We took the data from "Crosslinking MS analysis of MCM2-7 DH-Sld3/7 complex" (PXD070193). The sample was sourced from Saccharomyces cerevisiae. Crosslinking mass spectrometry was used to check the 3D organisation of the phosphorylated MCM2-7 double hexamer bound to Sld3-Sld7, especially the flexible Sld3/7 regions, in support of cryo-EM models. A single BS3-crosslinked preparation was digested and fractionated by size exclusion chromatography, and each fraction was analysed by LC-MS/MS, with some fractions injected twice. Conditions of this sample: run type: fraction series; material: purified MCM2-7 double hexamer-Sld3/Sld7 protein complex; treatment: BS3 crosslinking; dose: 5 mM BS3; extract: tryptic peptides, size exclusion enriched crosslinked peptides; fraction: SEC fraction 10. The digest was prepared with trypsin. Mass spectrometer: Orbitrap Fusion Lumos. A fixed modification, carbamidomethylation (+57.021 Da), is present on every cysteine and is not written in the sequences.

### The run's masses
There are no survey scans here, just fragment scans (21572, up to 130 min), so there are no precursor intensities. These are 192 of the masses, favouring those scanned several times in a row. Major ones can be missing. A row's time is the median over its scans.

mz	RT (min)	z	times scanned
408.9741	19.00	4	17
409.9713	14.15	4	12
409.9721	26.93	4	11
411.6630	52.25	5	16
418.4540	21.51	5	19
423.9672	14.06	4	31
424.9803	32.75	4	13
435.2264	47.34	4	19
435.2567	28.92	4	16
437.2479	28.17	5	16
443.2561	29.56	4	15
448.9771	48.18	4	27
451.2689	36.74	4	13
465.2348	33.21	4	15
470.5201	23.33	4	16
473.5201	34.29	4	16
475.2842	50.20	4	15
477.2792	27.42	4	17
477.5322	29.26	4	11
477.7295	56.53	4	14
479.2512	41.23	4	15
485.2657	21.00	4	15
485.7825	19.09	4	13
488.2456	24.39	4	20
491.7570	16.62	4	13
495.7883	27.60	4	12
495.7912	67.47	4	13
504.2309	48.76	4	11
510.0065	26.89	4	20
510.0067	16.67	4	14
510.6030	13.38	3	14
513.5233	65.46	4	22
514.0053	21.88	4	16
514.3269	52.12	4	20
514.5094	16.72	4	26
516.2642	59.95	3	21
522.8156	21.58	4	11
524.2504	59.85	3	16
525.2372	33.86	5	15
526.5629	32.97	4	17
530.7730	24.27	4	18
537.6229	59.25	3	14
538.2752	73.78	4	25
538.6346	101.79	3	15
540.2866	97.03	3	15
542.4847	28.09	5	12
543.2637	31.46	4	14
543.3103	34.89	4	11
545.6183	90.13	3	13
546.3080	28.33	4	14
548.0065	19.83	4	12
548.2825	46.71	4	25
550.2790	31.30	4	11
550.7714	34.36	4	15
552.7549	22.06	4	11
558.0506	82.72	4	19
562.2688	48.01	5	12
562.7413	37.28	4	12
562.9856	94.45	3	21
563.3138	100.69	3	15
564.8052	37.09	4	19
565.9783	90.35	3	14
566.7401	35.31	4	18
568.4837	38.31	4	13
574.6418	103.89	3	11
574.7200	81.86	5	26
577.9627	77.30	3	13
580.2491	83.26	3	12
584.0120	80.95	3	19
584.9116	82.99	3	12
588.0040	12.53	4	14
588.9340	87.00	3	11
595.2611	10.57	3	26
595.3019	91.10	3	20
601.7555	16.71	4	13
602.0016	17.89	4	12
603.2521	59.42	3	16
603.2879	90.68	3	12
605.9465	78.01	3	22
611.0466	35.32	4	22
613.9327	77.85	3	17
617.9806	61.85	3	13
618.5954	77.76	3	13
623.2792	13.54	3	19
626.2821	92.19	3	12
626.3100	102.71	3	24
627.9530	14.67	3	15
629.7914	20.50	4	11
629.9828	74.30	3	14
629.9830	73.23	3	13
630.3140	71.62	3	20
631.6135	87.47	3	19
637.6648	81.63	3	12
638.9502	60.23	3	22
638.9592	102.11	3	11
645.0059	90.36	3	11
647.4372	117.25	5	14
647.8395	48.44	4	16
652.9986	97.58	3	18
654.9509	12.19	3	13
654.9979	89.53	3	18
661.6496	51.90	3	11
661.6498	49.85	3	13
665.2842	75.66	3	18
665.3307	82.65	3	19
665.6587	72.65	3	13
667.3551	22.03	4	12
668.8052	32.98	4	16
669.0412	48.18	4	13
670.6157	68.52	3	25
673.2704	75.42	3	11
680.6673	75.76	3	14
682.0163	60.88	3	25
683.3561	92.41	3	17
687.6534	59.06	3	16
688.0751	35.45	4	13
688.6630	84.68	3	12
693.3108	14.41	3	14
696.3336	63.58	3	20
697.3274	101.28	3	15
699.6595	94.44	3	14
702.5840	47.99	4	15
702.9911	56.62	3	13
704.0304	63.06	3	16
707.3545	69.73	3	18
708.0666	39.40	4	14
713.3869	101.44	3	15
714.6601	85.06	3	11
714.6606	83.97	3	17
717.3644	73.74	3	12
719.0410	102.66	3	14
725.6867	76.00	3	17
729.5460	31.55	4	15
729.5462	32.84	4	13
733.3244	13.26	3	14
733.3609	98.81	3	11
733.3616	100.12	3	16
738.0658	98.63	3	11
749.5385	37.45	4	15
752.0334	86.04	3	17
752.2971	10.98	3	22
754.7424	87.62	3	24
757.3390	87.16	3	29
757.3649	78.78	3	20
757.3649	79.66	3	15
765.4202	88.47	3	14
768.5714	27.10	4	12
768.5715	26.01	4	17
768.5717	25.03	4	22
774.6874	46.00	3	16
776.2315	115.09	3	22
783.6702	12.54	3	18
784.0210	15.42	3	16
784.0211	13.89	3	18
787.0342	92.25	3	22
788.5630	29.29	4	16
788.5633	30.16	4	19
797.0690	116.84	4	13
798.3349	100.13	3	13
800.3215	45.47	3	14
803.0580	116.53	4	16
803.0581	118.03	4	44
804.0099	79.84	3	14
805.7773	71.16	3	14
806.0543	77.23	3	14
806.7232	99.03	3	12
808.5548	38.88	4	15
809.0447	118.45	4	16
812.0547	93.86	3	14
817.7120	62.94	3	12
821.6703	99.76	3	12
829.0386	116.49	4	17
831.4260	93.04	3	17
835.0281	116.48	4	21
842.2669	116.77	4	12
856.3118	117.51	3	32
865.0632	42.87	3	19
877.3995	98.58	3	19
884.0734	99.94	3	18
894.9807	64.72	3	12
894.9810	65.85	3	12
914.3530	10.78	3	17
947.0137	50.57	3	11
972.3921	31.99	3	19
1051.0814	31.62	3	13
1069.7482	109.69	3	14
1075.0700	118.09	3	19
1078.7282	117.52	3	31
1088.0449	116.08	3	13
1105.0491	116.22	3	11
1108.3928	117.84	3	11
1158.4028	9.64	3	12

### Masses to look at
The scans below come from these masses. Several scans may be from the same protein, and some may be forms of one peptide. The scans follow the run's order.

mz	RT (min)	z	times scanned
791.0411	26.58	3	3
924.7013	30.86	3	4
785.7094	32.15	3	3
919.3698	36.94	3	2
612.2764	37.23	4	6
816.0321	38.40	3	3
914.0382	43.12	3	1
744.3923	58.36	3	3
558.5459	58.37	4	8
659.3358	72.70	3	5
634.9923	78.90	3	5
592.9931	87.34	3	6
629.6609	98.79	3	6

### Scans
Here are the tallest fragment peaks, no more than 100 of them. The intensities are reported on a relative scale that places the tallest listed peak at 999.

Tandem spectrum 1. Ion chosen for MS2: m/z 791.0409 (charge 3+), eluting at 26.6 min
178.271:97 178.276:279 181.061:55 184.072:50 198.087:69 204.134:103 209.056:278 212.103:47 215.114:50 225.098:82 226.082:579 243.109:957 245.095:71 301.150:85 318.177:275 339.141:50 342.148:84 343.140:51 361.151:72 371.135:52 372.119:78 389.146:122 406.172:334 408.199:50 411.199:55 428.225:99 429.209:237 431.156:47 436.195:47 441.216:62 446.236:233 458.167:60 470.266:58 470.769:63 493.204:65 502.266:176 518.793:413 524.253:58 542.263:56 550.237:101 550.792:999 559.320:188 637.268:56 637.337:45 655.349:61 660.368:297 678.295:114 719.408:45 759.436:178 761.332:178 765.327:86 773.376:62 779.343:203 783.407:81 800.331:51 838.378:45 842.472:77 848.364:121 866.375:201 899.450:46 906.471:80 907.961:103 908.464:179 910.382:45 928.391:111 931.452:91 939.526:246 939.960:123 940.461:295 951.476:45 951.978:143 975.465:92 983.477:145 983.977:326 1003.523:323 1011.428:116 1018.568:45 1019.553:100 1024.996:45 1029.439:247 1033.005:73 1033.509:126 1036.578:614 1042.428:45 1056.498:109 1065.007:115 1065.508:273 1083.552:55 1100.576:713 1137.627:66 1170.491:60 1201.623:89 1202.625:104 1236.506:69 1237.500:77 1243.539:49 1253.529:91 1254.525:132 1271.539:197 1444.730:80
Leading candidate: NQYSPNSHNQTPPM[+15.9949]VTIQNGK 0.99
Source protein: Cell division control protein 7 (CDC7, P06243)
Ions assigned: 550.792 = y10++, 243.109 = b2, 1100.576 = y10, 1036.578 = y10-CH4SO, 226.082 = b2-NH3, 518.793 = y10-CH4SO++, 406.172 = b3, 983.977 = y18++ isotope, 1003.523 = y9, 660.368 = y6, 318.177 = y3, 1065.508 = y19++ isotope, 939.526 = y9-CH4SO, 429.209 = y4-NH3, 446.236 = y4, 1271.539 = b11, 559.320 = y5, 908.464 = y17-CH4SO++ isotope, 759.436 = y7, 502.266 = y9++, 983.477 = y18++, 1254.525 = b11-H2O isotope, 1033.509 = y19-CH4SO++ isotope, 939.960 = y17++, 389.146 = b3-NH3, 1065.007 = y19++, 678.295 = internal-PNSHNQ, 928.391 = b8, 1056.498 = y19-NH3++, 1202.625 = y11 isotope, 204.134 = y2, 907.961 = y17-CH4SO++, 550.237 = internal-PNSHN, 428.225 = y4-H2O, 1253.529 = b11-H2O, 931.452 = y17-NH3++, 1201.623 = y11, 301.150 = y3-NH3, 342.148 = internal-PPM[+15.9949], 225.098 = b2-H2O, 906.471 = y8, 842.472 = y8-CH4SO, 1033.005 = y19-CH4SO++, 245.095 = internal-PM[+15.9949], 1137.627 = y11-CH4SO, 493.204 = b4, 470.769 = y9-CH4SO++ isotope, 441.216 = internal-PPM[+15.9949]V, 655.349 = internal-PPM[+15.9949]VTI, 1170.491 = b10, 470.266 = y9-CH4SO++, 542.263 = internal-PPM[+15.9949]VT, 1083.552 = y10-NH3, 215.114 = a2, 339.141 = internal-NSH, 1243.539 = a11, 436.195 = internal-PNSH, 212.103 = internal-PN, 951.476 = y18-CH4SO++, 910.382 = b8-H2O, 1042.428 = b9

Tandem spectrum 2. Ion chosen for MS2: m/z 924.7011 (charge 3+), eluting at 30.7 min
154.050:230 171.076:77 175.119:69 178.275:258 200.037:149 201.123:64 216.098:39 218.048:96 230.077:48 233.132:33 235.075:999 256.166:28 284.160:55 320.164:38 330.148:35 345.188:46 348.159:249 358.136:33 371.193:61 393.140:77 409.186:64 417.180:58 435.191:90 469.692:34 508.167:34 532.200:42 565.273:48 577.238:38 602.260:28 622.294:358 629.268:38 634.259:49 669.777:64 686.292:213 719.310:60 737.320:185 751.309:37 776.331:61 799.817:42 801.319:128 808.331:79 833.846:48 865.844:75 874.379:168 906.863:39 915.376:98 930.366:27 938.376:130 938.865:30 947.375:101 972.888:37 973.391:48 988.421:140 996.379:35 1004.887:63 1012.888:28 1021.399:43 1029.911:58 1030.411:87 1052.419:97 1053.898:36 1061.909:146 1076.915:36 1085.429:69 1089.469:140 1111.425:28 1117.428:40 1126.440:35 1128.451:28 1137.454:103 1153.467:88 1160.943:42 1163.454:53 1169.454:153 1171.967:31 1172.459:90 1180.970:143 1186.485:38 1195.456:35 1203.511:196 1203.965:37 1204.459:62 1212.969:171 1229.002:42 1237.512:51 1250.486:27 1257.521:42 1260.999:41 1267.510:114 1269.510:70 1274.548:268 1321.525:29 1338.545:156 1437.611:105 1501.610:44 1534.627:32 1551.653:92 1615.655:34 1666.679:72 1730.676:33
Leading candidate: SM[+15.9949]ISSQNDYDNYANTNHDGGYSM[+15.9949]R 0.99
Source protein: Cell division control protein 7 (CDC7, P06243)
Ions assigned: 235.075 = b2, 622.294 = y6-CH4SO, 1274.548 = y12-CH4SO, 348.159 = b3, 686.292 = y6, 1203.511 = y11-CH4SO, 737.320 = y7-CH4SO, 1212.969 = y21++, 874.379 = y8-CH4SO, 1338.545 = y12, 1169.454 = y20++, 1061.909 = y18++, 1180.970 = y21-CH4SO++, 1089.469 = y10-CH4SO, 988.421 = y9-CH4SO, 938.376 = y8, 801.319 = y7, 1267.510 = y11, 1437.611 = y13-CH4SO, 1137.454 = y20-CH4SO++, 947.375 = y16++, 915.376 = y16-CH4SO++, 1052.419 = y9, 1551.653 = y14-CH4SO, 435.191 = b4, 1153.467 = y10, 1030.411 = y18-CH4SO++ isotope, 808.331 = y14++, 171.076 = b2-CH4SO, 393.140 = internal-NDY, 865.844 = y15++, 1666.679 = y15-CH4SO, 1269.510 = y22++, 175.119 = y1, 409.186 = y3, 201.123 = internal-IS, 669.777 = y12++, 1004.887 = y17++, 1204.459 = y21-NH3++, 371.193 = b4-CH4SO, 776.331 = y14-CH4SO++, 719.310 = y13-CH4SO++, 1029.911 = y18-CH4SO++, 417.180 = b4-H2O, 284.160 = b3-CH4SO, 1237.512 = y22-CH4SO++, 634.259 = y11++, 833.846 = y15-CH4SO++, 973.391 = y17-CH4SO++ isotope, 230.077 = internal-ND, 565.273 = y5-CH4SO, 345.188 = y3-CH4SO, 1501.610 = y13, 799.817 = y14-NH3++, 1160.943 = y20-NH3++, 1260.999 = y22-NH3++, 1117.428 = y19-NH3++, 216.098 = internal-SQ, 320.164 = a3, 577.238 = y10++, 629.268 = y5, 751.309 = y13++, 972.888 = y17-CH4SO++, 1203.965 = y21-H2O++, 996.379 = y17-NH3++, 330.148 = b3-H2O, 1615.655 = y14, 469.692 = y8++, 508.167 = internal-NDYD, 358.136 = internal-QND, 1730.676 = y15, 938.865 = y16-NH3++, 1321.525 = y12-NH3, 602.260 = y11-CH4SO++, 1250.486 = y11-NH3

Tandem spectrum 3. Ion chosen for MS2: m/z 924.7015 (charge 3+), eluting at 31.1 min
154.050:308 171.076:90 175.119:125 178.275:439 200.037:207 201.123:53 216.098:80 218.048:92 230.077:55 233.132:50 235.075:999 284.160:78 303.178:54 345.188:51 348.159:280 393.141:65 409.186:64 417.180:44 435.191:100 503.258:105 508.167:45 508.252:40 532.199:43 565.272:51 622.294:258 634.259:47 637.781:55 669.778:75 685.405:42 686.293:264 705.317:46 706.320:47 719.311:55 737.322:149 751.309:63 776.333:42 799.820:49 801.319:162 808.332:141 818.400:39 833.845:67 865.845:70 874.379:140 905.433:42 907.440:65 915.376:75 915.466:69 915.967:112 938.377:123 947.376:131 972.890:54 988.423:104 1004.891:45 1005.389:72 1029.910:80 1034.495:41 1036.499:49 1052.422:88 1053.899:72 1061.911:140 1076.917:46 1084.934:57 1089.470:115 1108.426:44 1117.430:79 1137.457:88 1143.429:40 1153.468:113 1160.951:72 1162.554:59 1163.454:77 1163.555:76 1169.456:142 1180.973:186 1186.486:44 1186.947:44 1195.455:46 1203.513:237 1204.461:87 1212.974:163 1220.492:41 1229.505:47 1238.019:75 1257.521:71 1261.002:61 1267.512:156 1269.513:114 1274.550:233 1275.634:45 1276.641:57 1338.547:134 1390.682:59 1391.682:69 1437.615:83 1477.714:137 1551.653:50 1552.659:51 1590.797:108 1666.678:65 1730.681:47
The same precursor as scan 2 and at about the same time. The peaks in common include scan 2's y15, y15++, y16++, y17++, y18++, y20++, y21++ and y22++.
Leading candidate: SM[+15.9949]ISSQNDYDNYANTNHDGGYSM[+15.9949]R 0.99
Source protein: Cell division control protein 7 (CDC7, P06243)
Ions assigned: 235.075 = b2, 348.159 = b3, 686.293 = y6, 622.294 = y6-CH4SO, 1203.513 = y11-CH4SO, 1274.550 = y12-CH4SO, 1180.973 = y21-CH4SO++, 1212.974 = y21++, 801.319 = y7, 1267.512 = y11, 737.322 = y7-CH4SO, 1169.456 = y20++, 808.332 = y14++, 874.379 = y8-CH4SO, 1061.911 = y18++, 1338.547 = y12, 947.376 = y16++, 175.119 = y1, 938.377 = y8, 1089.470 = y10-CH4SO, 1269.513 = y22++, 1153.468 = y10, 988.423 = y9-CH4SO, 435.191 = b4, 171.076 = b2-CH4SO, 1052.422 = y9, 1137.457 = y20-CH4SO++, 1204.461 = y21-NH3++, 1437.615 = y13-CH4SO, 216.098 = internal-SQ, 1029.910 = y18-CH4SO++, 1117.430 = y19-NH3++, 284.160 = b3-CH4SO, 915.376 = y16-CH4SO++, 669.778 = y12++, 1005.389 = y17++ isotope, 1160.951 = y20-NH3++, 865.845 = y15++, 833.845 = y15-CH4SO++, 1666.678 = y15-CH4SO, 393.141 = internal-NDY, 409.186 = y3, 751.309 = y13++, 1261.002 = y22-NH3++, 719.311 = y13-CH4SO++, 637.781 = y12-CH4SO++, 230.077 = internal-ND, 972.890 = y17-CH4SO++, 201.123 = internal-IS, 1552.659 = y14-CH4SO isotope, 345.188 = y3-CH4SO, 565.272 = y5-CH4SO, 1551.653 = y14-CH4SO, 799.820 = y14-NH3++, 1730.681 = y15, 634.259 = y11++, 508.167 = internal-NDYD, 1004.891 = y17++, 417.180 = b4-H2O, 776.333 = y14-CH4SO++, 508.252 = y4-CH4SO

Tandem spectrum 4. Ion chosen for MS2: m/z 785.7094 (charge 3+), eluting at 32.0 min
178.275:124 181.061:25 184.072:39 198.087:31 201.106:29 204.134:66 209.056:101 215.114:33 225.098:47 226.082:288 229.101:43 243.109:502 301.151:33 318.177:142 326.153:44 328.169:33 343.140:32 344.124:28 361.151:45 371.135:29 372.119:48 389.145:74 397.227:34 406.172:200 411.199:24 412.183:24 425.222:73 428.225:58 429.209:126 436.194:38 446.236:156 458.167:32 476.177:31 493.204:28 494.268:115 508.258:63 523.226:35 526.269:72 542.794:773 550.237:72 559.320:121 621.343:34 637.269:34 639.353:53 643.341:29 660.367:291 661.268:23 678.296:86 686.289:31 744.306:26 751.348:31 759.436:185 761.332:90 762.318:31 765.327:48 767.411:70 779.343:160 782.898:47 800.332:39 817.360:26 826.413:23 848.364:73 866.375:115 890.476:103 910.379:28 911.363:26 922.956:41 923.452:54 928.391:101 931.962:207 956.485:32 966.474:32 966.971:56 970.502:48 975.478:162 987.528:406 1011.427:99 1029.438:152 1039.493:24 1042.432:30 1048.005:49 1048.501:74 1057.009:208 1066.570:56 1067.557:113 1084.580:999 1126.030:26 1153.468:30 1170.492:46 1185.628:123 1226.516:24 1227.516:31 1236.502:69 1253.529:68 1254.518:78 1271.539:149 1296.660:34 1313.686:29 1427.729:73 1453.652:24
Compared with scan 1, the neutral mass is about 15.99 Da lighter. Recurring here: scan 1's b10, b11, y2, y3, y4, y5, y6 and y7. Moved by the same mass, divided by the ion's charge: that scan's y8 to 890.476, y9 to 987.528, y9++ to 494.268, y10 to 1084.580, y10++ to 542.794.
Leading candidate: NQYSPNSHNQTPPMVTIQNGK 0.99
Source protein: Cell division control protein 7 (CDC7, P06243)
Ions assigned: 1084.580 = y10, 542.794 = y10++, 243.109 = b2, 987.528 = y9, 660.367 = y6, 226.082 = b2-NH3, 1057.009 = y19++, 931.962 = y17++, 406.172 = b3, 759.436 = y7, 975.478 = y18++, 446.236 = y4, 1271.539 = b11, 318.177 = y3, 429.209 = y4-NH3, 1185.628 = y11, 559.320 = y5, 494.268 = y9++, 1067.557 = y10-NH3, 890.476 = y8, 928.391 = b8, 678.296 = internal-PNSHNQ, 1254.518 = b11-NH3, 1048.501 = y19-NH3++, 389.145 = b3-NH3, 425.222 = internal-PPMV, 1427.729 = y13, 526.269 = internal-PPMVT, 550.237 = internal-PNSHN, 1253.529 = b11-H2O, 204.134 = y2, 428.225 = y4-H2O, 966.971 = y18-NH3++, 1066.570 = y10-H2O, 923.452 = y17-NH3++, 639.353 = internal-PPMVTI, 1048.005 = y19-H2O++, 970.502 = y9-NH3, 225.098 = b2-H2O, 782.898 = y14++, 1170.492 = b10, 326.153 = internal-PPM, 229.101 = internal-PM, 922.956 = y17-H2O++, 436.194 = internal-PNSH, 1296.660 = y12-NH3, 215.114 = a2, 328.169 = internal-PMV, 301.151 = y3-NH3, 966.474 = y18-H2O++, 476.177 = b4-NH3, 686.289 = b6-H2O, 1153.468 = b10-NH3, 1042.432 = b9, 1313.686 = y12, 643.341 = y6-NH3, 201.106 = internal-PM-CO, 493.204 = b4, 910.379 = b8-H2O, 911.363 = b8-NH3, 826.413 = y15++

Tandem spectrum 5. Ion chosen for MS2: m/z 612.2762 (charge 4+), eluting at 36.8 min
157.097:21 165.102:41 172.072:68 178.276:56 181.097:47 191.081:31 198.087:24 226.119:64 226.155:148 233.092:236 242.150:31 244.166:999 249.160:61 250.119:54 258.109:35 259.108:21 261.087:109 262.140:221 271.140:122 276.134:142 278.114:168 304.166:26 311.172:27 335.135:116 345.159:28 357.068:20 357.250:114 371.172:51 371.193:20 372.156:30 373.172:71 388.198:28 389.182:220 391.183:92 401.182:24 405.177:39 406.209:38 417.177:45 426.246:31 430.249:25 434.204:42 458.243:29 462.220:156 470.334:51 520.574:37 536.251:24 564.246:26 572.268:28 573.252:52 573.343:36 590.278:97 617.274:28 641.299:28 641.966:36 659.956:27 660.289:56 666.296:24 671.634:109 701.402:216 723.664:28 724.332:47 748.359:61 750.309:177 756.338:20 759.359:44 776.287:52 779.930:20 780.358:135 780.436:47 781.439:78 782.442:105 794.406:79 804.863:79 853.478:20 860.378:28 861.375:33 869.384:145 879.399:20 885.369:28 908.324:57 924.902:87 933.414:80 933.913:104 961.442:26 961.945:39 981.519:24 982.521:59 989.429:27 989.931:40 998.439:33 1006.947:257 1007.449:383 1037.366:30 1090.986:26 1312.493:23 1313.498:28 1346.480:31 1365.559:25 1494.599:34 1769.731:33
Leading candidate: no reliable match

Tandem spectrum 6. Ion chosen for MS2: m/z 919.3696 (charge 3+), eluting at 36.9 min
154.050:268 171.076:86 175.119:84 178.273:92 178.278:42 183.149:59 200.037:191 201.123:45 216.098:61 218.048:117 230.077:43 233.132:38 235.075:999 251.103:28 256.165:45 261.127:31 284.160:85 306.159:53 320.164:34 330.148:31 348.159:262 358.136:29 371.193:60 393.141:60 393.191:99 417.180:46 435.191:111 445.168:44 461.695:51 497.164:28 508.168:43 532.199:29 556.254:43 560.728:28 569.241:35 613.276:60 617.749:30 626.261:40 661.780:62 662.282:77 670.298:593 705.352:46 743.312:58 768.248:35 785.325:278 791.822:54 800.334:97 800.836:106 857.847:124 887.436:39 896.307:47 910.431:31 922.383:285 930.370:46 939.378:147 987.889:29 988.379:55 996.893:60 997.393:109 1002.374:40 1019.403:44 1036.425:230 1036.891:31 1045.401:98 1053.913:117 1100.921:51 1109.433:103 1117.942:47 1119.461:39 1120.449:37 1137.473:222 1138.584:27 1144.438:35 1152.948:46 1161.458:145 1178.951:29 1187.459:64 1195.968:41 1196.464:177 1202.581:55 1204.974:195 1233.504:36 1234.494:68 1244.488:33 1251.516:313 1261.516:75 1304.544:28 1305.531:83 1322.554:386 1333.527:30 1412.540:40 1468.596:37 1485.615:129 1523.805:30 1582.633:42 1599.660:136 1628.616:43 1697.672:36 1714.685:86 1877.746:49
Against scan 2, this peptide measures about 15.99 Da lighter. Shared peaks include that scan's b2, b3, b4 and y1. Moved by the same mass: that scan's y3 to 393.191, y5 to 613.276, y6 to 670.298, y7 to 785.325, y8 to 922.383.
Leading candidate: SM[+15.9949]ISSQNDYDNYANTNHDGGYSMR 0.99
Source protein: Cell division control protein 7 (CDC7, P06243)
Ions assigned: 235.075 = b2, 670.298 = y6, 1322.554 = y12, 1251.516 = y11, 922.383 = y8, 785.325 = y7, 348.159 = b3, 1036.425 = y9, 1137.473 = y10, 1204.974 = y21++, 1196.464 = y21-NH3++, 939.378 = y16++, 1161.458 = y20++, 1599.660 = y14, 1485.615 = y13, 857.847 = y15++, 1053.913 = y18++, 435.191 = b4, 997.393 = y17++ isotope, 800.836 = y14++ isotope, 1109.433 = y19-NH3++, 393.191 = y3, 1045.401 = y18-NH3++, 800.334 = y14++, 171.076 = b2-CH4SO, 1714.685 = y15, 284.160 = b3-CH4SO, 175.119 = y1, 1305.531 = y12-NH3, 662.282 = y12++ isotope, 1261.516 = y22++, 1234.494 = y11-NH3, 661.780 = y12++, 216.098 = internal-SQ, 371.193 = b4-CH4SO, 613.276 = y5, 393.141 = internal-NDY, 996.893 = y17++, 743.312 = y13++, 988.379 = y17-NH3++, 791.822 = y14-NH3++, 306.159 = y2, 461.695 = y8++, 1100.921 = b20++, 1877.746 = y16, 1117.942 = y19++, 1152.948 = y20-NH3++, 417.180 = b4-H2O, 930.370 = y16-H2O++, 201.123 = internal-IS, 445.168 = internal-SQND, 1019.403 = y9-NH3, 230.077 = internal-ND, 508.168 = internal-NDYD, 556.254 = y4, 1582.633 = y14-NH3, 1195.968 = y21-H2O++, 626.261 = y11++, 1119.461 = y10-H2O, 233.132 = internal-M[+15.9949]I-CO, 1120.449 = y10-NH3, 1468.596 = y13-NH3, 1697.672 = y15-NH3, 1233.504 = y11-H2O, 569.241 = y10++, 320.164 = a3, 330.148 = b3-H2O, 261.127 = internal-M[+15.9949]I, 617.749 = y11-NH3++, 358.136 = internal-QND, 987.889 = y17-H2O++, 560.728 = y10-NH3++, 251.103 = internal-YS, 1304.544 = y12-H2O

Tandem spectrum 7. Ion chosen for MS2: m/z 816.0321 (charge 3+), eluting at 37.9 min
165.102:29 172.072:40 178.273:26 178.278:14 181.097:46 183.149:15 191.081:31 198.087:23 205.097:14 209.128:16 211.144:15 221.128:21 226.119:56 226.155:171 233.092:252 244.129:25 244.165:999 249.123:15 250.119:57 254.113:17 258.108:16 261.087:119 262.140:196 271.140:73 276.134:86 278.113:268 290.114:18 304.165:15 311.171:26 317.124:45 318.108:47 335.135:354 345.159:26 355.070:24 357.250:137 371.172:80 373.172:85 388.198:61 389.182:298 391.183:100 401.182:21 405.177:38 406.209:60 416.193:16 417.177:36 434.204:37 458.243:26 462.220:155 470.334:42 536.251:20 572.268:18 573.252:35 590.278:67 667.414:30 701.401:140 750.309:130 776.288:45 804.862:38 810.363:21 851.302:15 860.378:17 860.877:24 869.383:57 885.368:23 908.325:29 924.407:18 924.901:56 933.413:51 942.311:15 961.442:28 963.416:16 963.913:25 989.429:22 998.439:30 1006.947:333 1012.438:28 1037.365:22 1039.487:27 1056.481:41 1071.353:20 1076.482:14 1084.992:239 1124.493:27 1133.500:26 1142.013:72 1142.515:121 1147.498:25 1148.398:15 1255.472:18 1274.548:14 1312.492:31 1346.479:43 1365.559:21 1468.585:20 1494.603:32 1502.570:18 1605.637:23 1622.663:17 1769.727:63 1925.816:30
Leading candidate: no confident match

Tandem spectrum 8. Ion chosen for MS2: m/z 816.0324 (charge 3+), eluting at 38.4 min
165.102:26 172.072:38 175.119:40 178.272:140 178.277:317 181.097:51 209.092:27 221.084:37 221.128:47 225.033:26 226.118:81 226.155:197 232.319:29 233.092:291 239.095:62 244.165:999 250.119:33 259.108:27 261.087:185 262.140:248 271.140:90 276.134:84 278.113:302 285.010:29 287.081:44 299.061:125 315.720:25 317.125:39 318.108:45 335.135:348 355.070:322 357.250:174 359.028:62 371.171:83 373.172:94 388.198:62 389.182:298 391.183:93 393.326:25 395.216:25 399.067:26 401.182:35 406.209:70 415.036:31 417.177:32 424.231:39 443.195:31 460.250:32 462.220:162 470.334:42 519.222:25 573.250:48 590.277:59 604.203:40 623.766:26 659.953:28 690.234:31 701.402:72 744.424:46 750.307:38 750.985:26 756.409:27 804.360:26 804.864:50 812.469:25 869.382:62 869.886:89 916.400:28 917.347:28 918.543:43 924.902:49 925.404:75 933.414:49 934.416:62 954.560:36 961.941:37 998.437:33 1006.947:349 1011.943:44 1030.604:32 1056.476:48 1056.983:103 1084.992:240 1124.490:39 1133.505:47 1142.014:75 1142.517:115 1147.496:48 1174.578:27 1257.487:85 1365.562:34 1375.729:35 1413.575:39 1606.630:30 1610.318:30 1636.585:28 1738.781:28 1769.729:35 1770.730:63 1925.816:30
Leading candidate: unassigned

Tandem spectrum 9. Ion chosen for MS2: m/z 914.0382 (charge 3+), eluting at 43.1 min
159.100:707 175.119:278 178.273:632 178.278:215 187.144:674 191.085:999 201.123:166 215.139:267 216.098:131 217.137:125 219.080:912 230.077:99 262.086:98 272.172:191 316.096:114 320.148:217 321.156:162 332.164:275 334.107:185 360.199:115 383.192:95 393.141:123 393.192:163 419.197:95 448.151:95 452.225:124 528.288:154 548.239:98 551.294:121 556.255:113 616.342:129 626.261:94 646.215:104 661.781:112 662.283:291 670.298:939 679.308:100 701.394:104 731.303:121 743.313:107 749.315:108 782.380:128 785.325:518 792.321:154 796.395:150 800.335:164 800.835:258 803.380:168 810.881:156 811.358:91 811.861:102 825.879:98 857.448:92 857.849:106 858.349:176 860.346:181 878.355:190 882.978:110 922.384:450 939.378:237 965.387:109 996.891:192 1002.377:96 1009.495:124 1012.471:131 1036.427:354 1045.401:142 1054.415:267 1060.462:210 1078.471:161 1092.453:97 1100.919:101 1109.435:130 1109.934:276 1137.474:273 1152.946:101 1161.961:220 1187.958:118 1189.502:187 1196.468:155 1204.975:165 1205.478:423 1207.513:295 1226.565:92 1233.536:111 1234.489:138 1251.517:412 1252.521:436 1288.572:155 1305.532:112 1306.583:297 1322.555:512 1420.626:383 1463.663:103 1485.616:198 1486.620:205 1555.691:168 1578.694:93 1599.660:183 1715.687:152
Relative to scan 6, the neutral mass is about 15.99 Da lighter. Shared peaks include scan 6's y13, y13++, y14, y14++, y15++, y16++, y17++ and y21++. Moved by the same mass: scan 6's b2 to 219.080, b3 to 332.164, b4 to 419.197.
Leading candidate: SMISSQNDYDNYANTNHDGGYSMR 0.99
Source protein: Cell division control protein 7 (CDC7, P06243)
Ions assigned: 191.085 = a2, 670.298 = y6, 219.080 = b2, 785.325 = y7, 1322.555 = y12, 922.384 = y8, 1252.521 = y22-H2O++, 1205.478 = y21++ isotope, 1251.517 = y11, 1036.427 = y9, 175.119 = y1, 1109.934 = y19-NH3++ isotope, 332.164 = b3, 1137.474 = y10, 800.835 = y14++ isotope, 939.378 = y16++, 1486.620 = y13 isotope, 1485.616 = y13, 996.891 = y17++, 1599.660 = y14, 858.349 = y15++ isotope, 201.123 = internal-IS, 1204.975 = y21++, 800.335 = y14++, 393.192 = y3, 1196.468 = y21-NH3++, 1045.401 = y18-NH3++, 1234.489 = y11-NH3, 216.098 = internal-SQ, 1109.435 = y19-NH3++, 393.141 = internal-NDY, 731.303 = b7-NH3, 556.255 = y4, 661.781 = y12++, 1305.532 = y12-NH3, 743.313 = y13++, 857.849 = y15++, 1152.946 = y20-NH3++, 230.077 = internal-ND, 419.197 = b4, 626.261 = y11++

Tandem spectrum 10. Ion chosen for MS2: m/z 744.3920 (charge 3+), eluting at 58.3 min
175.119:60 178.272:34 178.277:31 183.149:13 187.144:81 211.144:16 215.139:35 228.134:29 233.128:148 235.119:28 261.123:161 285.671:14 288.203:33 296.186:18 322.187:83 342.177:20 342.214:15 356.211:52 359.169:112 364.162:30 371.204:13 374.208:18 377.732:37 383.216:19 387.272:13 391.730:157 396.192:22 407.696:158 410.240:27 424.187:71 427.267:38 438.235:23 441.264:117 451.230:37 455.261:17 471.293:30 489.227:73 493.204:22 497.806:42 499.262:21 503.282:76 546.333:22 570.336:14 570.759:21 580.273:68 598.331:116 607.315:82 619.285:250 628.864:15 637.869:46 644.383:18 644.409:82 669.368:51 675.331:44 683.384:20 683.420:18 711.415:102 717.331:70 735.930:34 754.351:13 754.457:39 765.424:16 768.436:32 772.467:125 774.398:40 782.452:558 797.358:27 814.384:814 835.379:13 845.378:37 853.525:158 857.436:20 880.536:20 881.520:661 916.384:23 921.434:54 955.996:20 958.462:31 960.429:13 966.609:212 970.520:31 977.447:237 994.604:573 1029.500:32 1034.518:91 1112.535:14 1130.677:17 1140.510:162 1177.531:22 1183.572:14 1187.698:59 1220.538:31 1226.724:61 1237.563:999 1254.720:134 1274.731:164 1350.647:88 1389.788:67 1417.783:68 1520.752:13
Leading candidate: VRDQVIAVLPYYPHEEFR 0.99
Source protein: Cell division control protein 7 (CDC7, P06243)
Ions assigned: 1237.563 = y9, 814.384 = y6, 881.520 = b8, 994.604 = b9, 782.452 = b7, 619.285 = y9++, 977.447 = y7, 966.609 = a9, 1140.510 = y8, 261.123 = internal-PY, 407.696 = y6++, 853.525 = a8, 391.730 = b7++, 233.128 = internal-PY-CO, 1254.720 = b11, 441.264 = b8++, 598.331 = b5, 359.169 = y5++, 711.415 = b6, 1350.647 = y10, 322.187 = y2, 489.227 = y7++, 424.187 = internal-PYY, 717.331 = y5, 580.273 = y4, 1417.783 = b12, 1389.788 = a12, 1226.724 = a11, 175.119 = y1, 356.211 = b6++, 497.806 = b9++, 754.457 = a7, 451.230 = y3, 1220.538 = y9-NH3, 364.162 = internal-PHE, 228.134 = internal-QV, 235.119 = internal-PH, 797.358 = y6-NH3, 546.333 = b10++, 493.204 = internal-PHEE, 499.262 = b4, 570.759 = y8++, 383.216 = b7-NH3++, 374.208 = internal-LPY, 683.420 = a6, 211.144 = internal-LP, 765.424 = b7-NH3, 570.336 = a5, 960.429 = y7-NH3, 371.204 = b3, 183.149 = internal-LP-CO, 1520.752 = y12

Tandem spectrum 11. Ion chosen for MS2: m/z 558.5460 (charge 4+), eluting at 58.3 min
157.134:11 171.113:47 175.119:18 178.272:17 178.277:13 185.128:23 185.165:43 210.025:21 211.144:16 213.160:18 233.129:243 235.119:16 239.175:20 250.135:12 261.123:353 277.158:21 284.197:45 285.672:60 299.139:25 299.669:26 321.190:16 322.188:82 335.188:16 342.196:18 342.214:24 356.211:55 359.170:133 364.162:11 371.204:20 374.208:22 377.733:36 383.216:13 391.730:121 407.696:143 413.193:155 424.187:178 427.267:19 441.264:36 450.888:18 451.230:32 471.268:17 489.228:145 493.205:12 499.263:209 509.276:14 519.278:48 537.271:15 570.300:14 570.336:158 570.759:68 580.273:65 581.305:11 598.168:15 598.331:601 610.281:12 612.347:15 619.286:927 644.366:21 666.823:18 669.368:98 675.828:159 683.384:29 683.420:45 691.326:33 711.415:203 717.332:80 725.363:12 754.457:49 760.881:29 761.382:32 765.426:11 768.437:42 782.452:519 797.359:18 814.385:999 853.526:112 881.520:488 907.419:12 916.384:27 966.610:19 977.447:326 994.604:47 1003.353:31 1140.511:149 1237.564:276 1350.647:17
The same neutral mass as scan 10, in a different charge state and at about the same time. The peaks in common include scan 10's y6++, y7, y7++, y8, y8++, y9, y9++ and y10.
Leading candidate: VRDQVIAVLPYYPHEEFR 0.99
Source protein: Cell division control protein 7 (CDC7, P06243)
Ions assigned: 814.385 = y6, 619.286 = y9++, 598.331 = b5, 782.452 = b7, 881.520 = b8, 261.123 = internal-PY, 977.447 = y7, 1237.564 = y9, 233.129 = internal-PY-CO, 499.263 = b4, 711.415 = b6, 424.187 = internal-PYY, 675.828 = y10++, 570.336 = a5, 413.193 = y9+++, 1140.511 = y8, 489.228 = y7++, 407.696 = y6++, 359.170 = y5++, 391.730 = b7++, 853.526 = a8, 322.188 = y2, 717.332 = y5, 570.759 = y8++, 580.273 = y4, 356.211 = b6++, 754.457 = a7, 994.604 = b9, 171.113 = internal-AV, 683.420 = a6, 284.197 = internal-VIA, 185.165 = internal-VI-CO, 441.264 = b8++, 761.382 = y12++ isotope, 451.230 = y3, 760.881 = y12++, 299.669 = b5++, 185.128 = internal-IA, 374.208 = internal-LPY, 371.204 = b3, 966.610 = a9, 175.119 = y1, 213.160 = internal-VI, 797.359 = y6-NH3, 450.888 = y10+++, 666.823 = y10-H2O++, 471.268 = a4, 1350.647 = y10, 235.119 = internal-PH, 211.144 = internal-LP, 537.271 = internal-LPYY, 383.216 = b7-NH3++, 250.135 = b4++, 493.205 = internal-PHEE, 725.363 = y11++, 610.281 = y9-H2O++, 581.305 = b5-NH3, 765.426 = b7-NH3, 364.162 = internal-PHE, 157.134 = internal-IA-CO

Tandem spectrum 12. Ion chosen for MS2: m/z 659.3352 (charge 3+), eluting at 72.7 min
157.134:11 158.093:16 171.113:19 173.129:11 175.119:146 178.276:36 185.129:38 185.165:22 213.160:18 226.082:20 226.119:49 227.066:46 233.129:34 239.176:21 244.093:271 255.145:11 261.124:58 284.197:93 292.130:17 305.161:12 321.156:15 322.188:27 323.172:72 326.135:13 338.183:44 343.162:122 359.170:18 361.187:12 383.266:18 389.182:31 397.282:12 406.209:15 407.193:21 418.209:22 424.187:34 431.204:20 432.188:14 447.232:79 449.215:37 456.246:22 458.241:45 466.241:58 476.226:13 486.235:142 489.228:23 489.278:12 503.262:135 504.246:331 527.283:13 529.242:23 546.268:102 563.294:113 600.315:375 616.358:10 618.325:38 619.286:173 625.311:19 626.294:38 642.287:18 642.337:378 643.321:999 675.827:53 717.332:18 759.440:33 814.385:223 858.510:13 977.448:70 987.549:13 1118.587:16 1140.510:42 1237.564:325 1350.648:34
Against scan 10, this peptide measures about 255.17 Da lighter. The peaks in common include scan 10's y5++, y6, y7, y7++, y8, y9, y9++ and y10. Moved by the same mass: scan 10's b4 to 244.093 (b2 here), b5 to 343.162 (b3 here), b6 to 456.246 (b4 here), b7 to 527.283 (b5 here).
Leading candidate: DQVIAVLPYYPHEEFR 0.99
Source protein: Cell division control protein 7 (CDC7, P06243)
Ions assigned: 1237.564 = y9, 244.093 = b2, 814.385 = y6, 619.286 = y9++, 175.119 = y1, 343.162 = b3, 284.197 = internal-VIA, 977.448 = y7, 675.827 = y10++, 226.119 = y3++, 227.066 = b2-NH3, 1140.510 = y8, 1350.648 = y10, 424.187 = internal-PYY, 322.188 = y2, 489.228 = y7++, 456.246 = b4, 226.082 = b2-H2O, 383.266 = internal-VIAV, 359.170 = y5++, 717.332 = y5, 158.093 = y1-NH3, 527.283 = b5, 326.135 = b3-NH3, 397.282 = internal-IAVL, 305.161 = y2-NH3

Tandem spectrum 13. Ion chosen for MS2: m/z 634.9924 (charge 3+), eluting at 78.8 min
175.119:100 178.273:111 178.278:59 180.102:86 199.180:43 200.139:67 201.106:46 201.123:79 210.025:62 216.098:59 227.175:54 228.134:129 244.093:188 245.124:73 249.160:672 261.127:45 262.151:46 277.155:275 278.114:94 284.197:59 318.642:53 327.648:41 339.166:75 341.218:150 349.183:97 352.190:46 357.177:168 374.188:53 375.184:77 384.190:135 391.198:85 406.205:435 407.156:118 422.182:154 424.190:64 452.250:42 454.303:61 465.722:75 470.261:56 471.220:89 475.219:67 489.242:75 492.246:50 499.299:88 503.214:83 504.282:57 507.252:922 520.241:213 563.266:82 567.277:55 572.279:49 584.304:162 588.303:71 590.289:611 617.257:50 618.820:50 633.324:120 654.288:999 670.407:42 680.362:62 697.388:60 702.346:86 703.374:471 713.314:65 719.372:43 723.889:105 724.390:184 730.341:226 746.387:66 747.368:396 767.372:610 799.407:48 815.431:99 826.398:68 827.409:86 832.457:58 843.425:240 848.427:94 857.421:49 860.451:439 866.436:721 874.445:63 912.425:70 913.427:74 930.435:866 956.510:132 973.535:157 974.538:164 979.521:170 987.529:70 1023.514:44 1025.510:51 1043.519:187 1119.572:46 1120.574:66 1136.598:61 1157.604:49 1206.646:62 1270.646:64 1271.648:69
Leading candidate: IYNELNLLYIM[+15.9949]TGSSR 0.99
Source protein: Cell division control protein 7 (CDC7, P06243)
Ions assigned: 654.288 = y6, 507.252 = y5, 930.435 = y8, 866.436 = y8-CH4SO, 249.160 = a2, 590.289 = y6-CH4SO, 767.372 = y7, 703.374 = y7-CH4SO, 860.451 = b7, 406.205 = y4, 747.368 = b6, 277.155 = b2, 843.425 = b7-NH3, 730.341 = b6-NH3, 520.241 = b4, 244.093 = internal-NE, 1043.519 = y9, 979.521 = y9-CH4SO, 357.177 = internal-NEL, 974.538 = b8 isotope, 973.535 = b8, 341.218 = internal-LNL, 384.190 = y7++, 956.510 = b8-NH3, 228.134 = internal-LN, 633.324 = b5, 407.156 = internal-YNE, 175.119 = y1, 349.183 = y3, 278.114 = internal-YN, 471.220 = internal-NELN, 391.198 = b3, 503.214 = b4-NH3, 375.184 = y7-H2O++, 339.166 = internal-NEL-H2O, 489.242 = y5-H2O, 465.722 = y8++, 913.427 = y8-H2O isotope, 245.124 = y2-NH3, 912.425 = y8-H2O, 1271.648 = y11 isotope, 200.139 = internal-LN-CO, 424.190 = internal-YIM[+15.9949], 1270.646 = y11, 1206.646 = y11-CH4SO, 1136.598 = b9, 454.303 = internal-LNLL, 216.098 = internal-NE-CO, 832.457 = a7, 504.282 = internal-NLLY, 470.261 = internal-ELNL, 227.175 = internal-LL, 318.642 = y6-H2O++, 1025.510 = y9-H2O, 492.246 = a4, 1119.572 = b9-NH3, 352.190 = y7-CH4SO++, 262.151 = y2, 261.127 = internal-IM[+15.9949], 719.372 = a6, 199.180 = internal-LL-CO, 327.648 = y6++

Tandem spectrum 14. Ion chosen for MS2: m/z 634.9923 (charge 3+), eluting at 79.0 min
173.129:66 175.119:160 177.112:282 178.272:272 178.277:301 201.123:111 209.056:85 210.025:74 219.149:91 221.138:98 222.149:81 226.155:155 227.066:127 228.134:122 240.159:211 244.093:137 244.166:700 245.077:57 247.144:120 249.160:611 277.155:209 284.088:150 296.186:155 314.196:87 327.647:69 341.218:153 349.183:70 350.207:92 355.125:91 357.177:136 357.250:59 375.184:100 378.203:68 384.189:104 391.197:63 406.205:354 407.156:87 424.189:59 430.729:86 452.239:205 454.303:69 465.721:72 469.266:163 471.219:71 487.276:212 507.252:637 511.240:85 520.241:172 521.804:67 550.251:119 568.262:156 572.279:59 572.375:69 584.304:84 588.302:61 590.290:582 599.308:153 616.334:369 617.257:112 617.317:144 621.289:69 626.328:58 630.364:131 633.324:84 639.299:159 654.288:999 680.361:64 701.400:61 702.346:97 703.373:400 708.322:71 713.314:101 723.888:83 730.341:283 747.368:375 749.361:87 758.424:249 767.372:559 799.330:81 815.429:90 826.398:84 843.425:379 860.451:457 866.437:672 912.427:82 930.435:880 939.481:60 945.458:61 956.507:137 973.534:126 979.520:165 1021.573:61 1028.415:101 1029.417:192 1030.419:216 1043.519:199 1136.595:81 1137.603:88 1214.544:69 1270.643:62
Same precursor as scan 13 and at about the same time. Recurring here: scan 13's y6, y6++, y7, y7++, y8, y8++, y9 and y11.
Leading candidate: IYNELNLLYIM[+15.9949]TGSSR 0.99
Source protein: Cell division control protein 7 (CDC7, P06243)
Ions assigned: 654.288 = y6, 930.435 = y8, 866.437 = y8-CH4SO, 507.252 = y5, 249.160 = a2, 590.290 = y6-CH4SO, 767.372 = y7, 860.451 = b7, 703.373 = y7-CH4SO, 843.425 = b7-NH3, 747.368 = b6, 406.205 = y4, 730.341 = b6-NH3, 277.155 = b2, 1043.519 = y9, 520.241 = b4, 979.520 = y9-CH4SO, 175.119 = y1, 341.218 = internal-LNL, 244.093 = internal-NE, 956.507 = b8-NH3, 357.177 = internal-NEL, 973.534 = b8, 228.134 = internal-LN, 384.189 = y7++, 375.184 = y7-H2O++, 1137.603 = b9 isotope, 749.361 = y7-H2O, 407.156 = internal-YNE, 633.324 = b5, 912.427 = y8-H2O, 1136.595 = b9, 465.721 = y8++, 471.219 = internal-NELN, 349.183 = y3, 327.647 = y6++, 454.303 = internal-LNLL, 391.197 = b3, 1270.643 = y11, 424.189 = internal-YIM[+15.9949]

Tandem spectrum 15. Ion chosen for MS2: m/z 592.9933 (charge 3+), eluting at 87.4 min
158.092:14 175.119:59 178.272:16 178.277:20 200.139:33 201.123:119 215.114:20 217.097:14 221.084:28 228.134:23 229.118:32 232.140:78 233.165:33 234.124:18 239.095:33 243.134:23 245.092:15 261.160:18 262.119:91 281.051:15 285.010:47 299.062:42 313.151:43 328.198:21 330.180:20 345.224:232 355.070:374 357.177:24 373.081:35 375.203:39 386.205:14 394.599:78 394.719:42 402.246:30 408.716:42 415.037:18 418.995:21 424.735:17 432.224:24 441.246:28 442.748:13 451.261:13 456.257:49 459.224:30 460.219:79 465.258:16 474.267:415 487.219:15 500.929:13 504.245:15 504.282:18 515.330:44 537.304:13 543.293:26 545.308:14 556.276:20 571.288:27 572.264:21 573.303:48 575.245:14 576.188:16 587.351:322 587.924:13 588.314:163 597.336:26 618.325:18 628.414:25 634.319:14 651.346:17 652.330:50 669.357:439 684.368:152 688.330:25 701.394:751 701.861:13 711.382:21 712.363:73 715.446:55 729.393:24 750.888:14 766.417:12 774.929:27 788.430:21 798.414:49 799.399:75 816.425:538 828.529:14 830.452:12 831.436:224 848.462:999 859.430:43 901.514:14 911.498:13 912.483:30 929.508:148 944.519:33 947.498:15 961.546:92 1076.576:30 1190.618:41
Leading candidate: DIKPTNFLFNLELGR 0.99
Source protein: Cell division control protein 7 (CDC7, P06243)
Ions assigned: 848.462 = y7, 701.394 = y6, 816.425 = b7, 669.357 = b6, 474.267 = y4, 587.351 = y5, 345.224 = y3, 831.436 = y7-NH3, 684.368 = y6-NH3, 929.508 = b8, 201.123 = a2, 961.546 = y8, 262.119 = internal-NF, 460.219 = internal-PTNF, 232.140 = y2, 799.399 = b7-NH3, 175.119 = y1, 652.330 = b6-NH3, 456.257 = y4-H2O, 798.414 = b7-H2O, 573.303 = internal-PTNFL, 313.151 = internal-PTN, 408.716 = b7++, 1190.618 = b10, 375.203 = internal-NFL, 944.519 = y8-NH3, 200.139 = internal-NL-CO, 233.165 = internal-FL-CO, 229.118 = b2, 912.483 = b8-NH3, 1076.576 = b9, 441.246 = internal-KPTN, 774.929 = y13++, 357.177 = internal-NLE, 228.134 = internal-NL, 243.134 = internal-LE, 788.430 = a7, 328.198 = y3-NH3, 215.114 = y2-NH3, 261.160 = internal-FL, 234.124 = internal-NF-CO, 424.735 = y7++, 651.346 = b6-H2O, 465.258 = b8++, 504.245 = internal-FNLE, 901.514 = a8, 158.092 = y1-NH3, 911.498 = b8-H2O, 537.304 = b5-H2O, 766.417 = y13-NH3++, 830.452 = y7-H2O

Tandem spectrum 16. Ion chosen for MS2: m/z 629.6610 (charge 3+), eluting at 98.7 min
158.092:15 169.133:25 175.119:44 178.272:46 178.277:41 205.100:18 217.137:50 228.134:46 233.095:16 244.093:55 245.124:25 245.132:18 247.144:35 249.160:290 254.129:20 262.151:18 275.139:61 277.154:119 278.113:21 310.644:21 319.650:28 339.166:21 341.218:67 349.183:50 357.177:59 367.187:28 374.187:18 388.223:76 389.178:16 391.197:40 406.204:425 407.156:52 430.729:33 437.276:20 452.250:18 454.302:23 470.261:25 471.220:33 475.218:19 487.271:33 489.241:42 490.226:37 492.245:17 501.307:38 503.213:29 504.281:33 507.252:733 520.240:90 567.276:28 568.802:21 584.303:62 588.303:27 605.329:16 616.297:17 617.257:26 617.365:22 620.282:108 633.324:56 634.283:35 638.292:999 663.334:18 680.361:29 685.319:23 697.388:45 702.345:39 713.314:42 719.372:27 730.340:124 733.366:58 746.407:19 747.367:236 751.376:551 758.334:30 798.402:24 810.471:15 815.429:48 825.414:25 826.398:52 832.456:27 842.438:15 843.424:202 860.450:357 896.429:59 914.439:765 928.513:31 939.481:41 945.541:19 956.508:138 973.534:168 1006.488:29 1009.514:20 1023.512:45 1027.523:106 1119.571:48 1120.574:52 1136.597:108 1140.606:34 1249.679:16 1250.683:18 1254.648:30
Compared with scan 14, the neutral mass is about 15.99 Da lighter. Recurring here: scan 14's b6, b7, b8, b9, y1, y3, y4 and y5. Moved by the same mass, divided by the ion's charge: scan 14's y6 to 638.292, y6++ to 319.650, y7 to 751.376, y8 to 914.439, y9 to 1027.523.
Leading candidate: IYNELNLLYIMTGSSR 0.99
Source protein: Cell division control protein 7 (CDC7, P06243)
Ions assigned: 638.292 = y6, 914.439 = y8, 507.252 = y5, 751.376 = y7, 406.204 = y4, 860.450 = b7, 249.160 = a2, 747.367 = b6, 843.424 = b7-NH3, 973.534 = b8, 956.508 = b8-NH3, 730.340 = b6-NH3, 277.154 = b2, 620.282 = y6-H2O, 1136.597 = b9, 1027.523 = y9, 520.240 = b4, 341.218 = internal-LNL, 357.177 = internal-NEL, 896.429 = y8-H2O, 733.366 = y7-H2O, 633.324 = b5, 244.093 = internal-NE, 407.156 = internal-YNE, 1120.574 = b9-NH3 isotope, 217.137 = internal-IM-CO, 349.183 = y3, 1119.571 = b9-NH3, 228.134 = internal-LN, 175.119 = y1, 489.241 = y5-H2O, 391.197 = b3, 490.226 = y5-NH3, 1140.606 = y10, 471.220 = internal-NELN, 504.281 = internal-NLLY, 1254.648 = y11, 503.213 = b4-NH3, 367.187 = y7-H2O++, 319.650 = y6++, 719.372 = a6, 832.456 = a7, 470.261 = internal-ELNL, 245.124 = y2-NH3, 454.302 = internal-LNLL, 278.113 = internal-YN, 310.644 = y6-H2O++, 339.166 = internal-NEL-H2O, 254.129 = y5++, 1009.514 = y9-H2O, 945.541 = a8, 205.100 = internal-MT-CO, 245.132 = internal-IM, 262.151 = y2, 1250.683 = b10 isotope, 616.297 = b5-NH3, 492.245 = a4, 605.329 = a5, 389.178 = y4-NH3, 233.095 = internal-MT, 1249.679 = b10, 842.438 = b7-H2O, 158.092 = y1-NH3

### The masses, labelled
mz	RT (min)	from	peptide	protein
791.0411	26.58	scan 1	NQYSPNSHNQTPPM[+15.9949]VTIQNGK	CDC7
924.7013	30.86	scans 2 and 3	SM[+15.9949]ISSQNDYDNYANTNHDGGYSM[+15.9949]R	CDC7
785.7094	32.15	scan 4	NQYSPNSHNQTPPMVTIQNGK	CDC7
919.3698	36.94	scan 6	SM[+15.9949]ISSQNDYDNYANTNHDGGYSMR	CDC7
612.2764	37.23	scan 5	no label	-
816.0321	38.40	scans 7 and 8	no label	-
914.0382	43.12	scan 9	SMISSQNDYDNYANTNHDGGYSMR	CDC7
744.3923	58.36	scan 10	VRDQVIAVLPYYPHEEFR	CDC7
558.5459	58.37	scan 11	VRDQVIAVLPYYPHEEFR	CDC7
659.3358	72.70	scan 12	DQVIAVLPYYPHEEFR	CDC7
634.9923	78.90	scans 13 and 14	IYNELNLLYIM[+15.9949]TGSSR	CDC7
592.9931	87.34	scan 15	DIKPTNFLFNLELGR	CDC7
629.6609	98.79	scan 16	IYNELNLLYIMTGSSR	CDC7

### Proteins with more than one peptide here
- Scans 1, 2, 3, 4, 6, 9, 10, 11, 12, 13, 14, 15 and 16: 6 peptides of Cell division control protein 7 (CDC7, P06243). These scans cover residues 87-102, 112-129, 163-177, 194-217 and 229-249 of its 507 residues.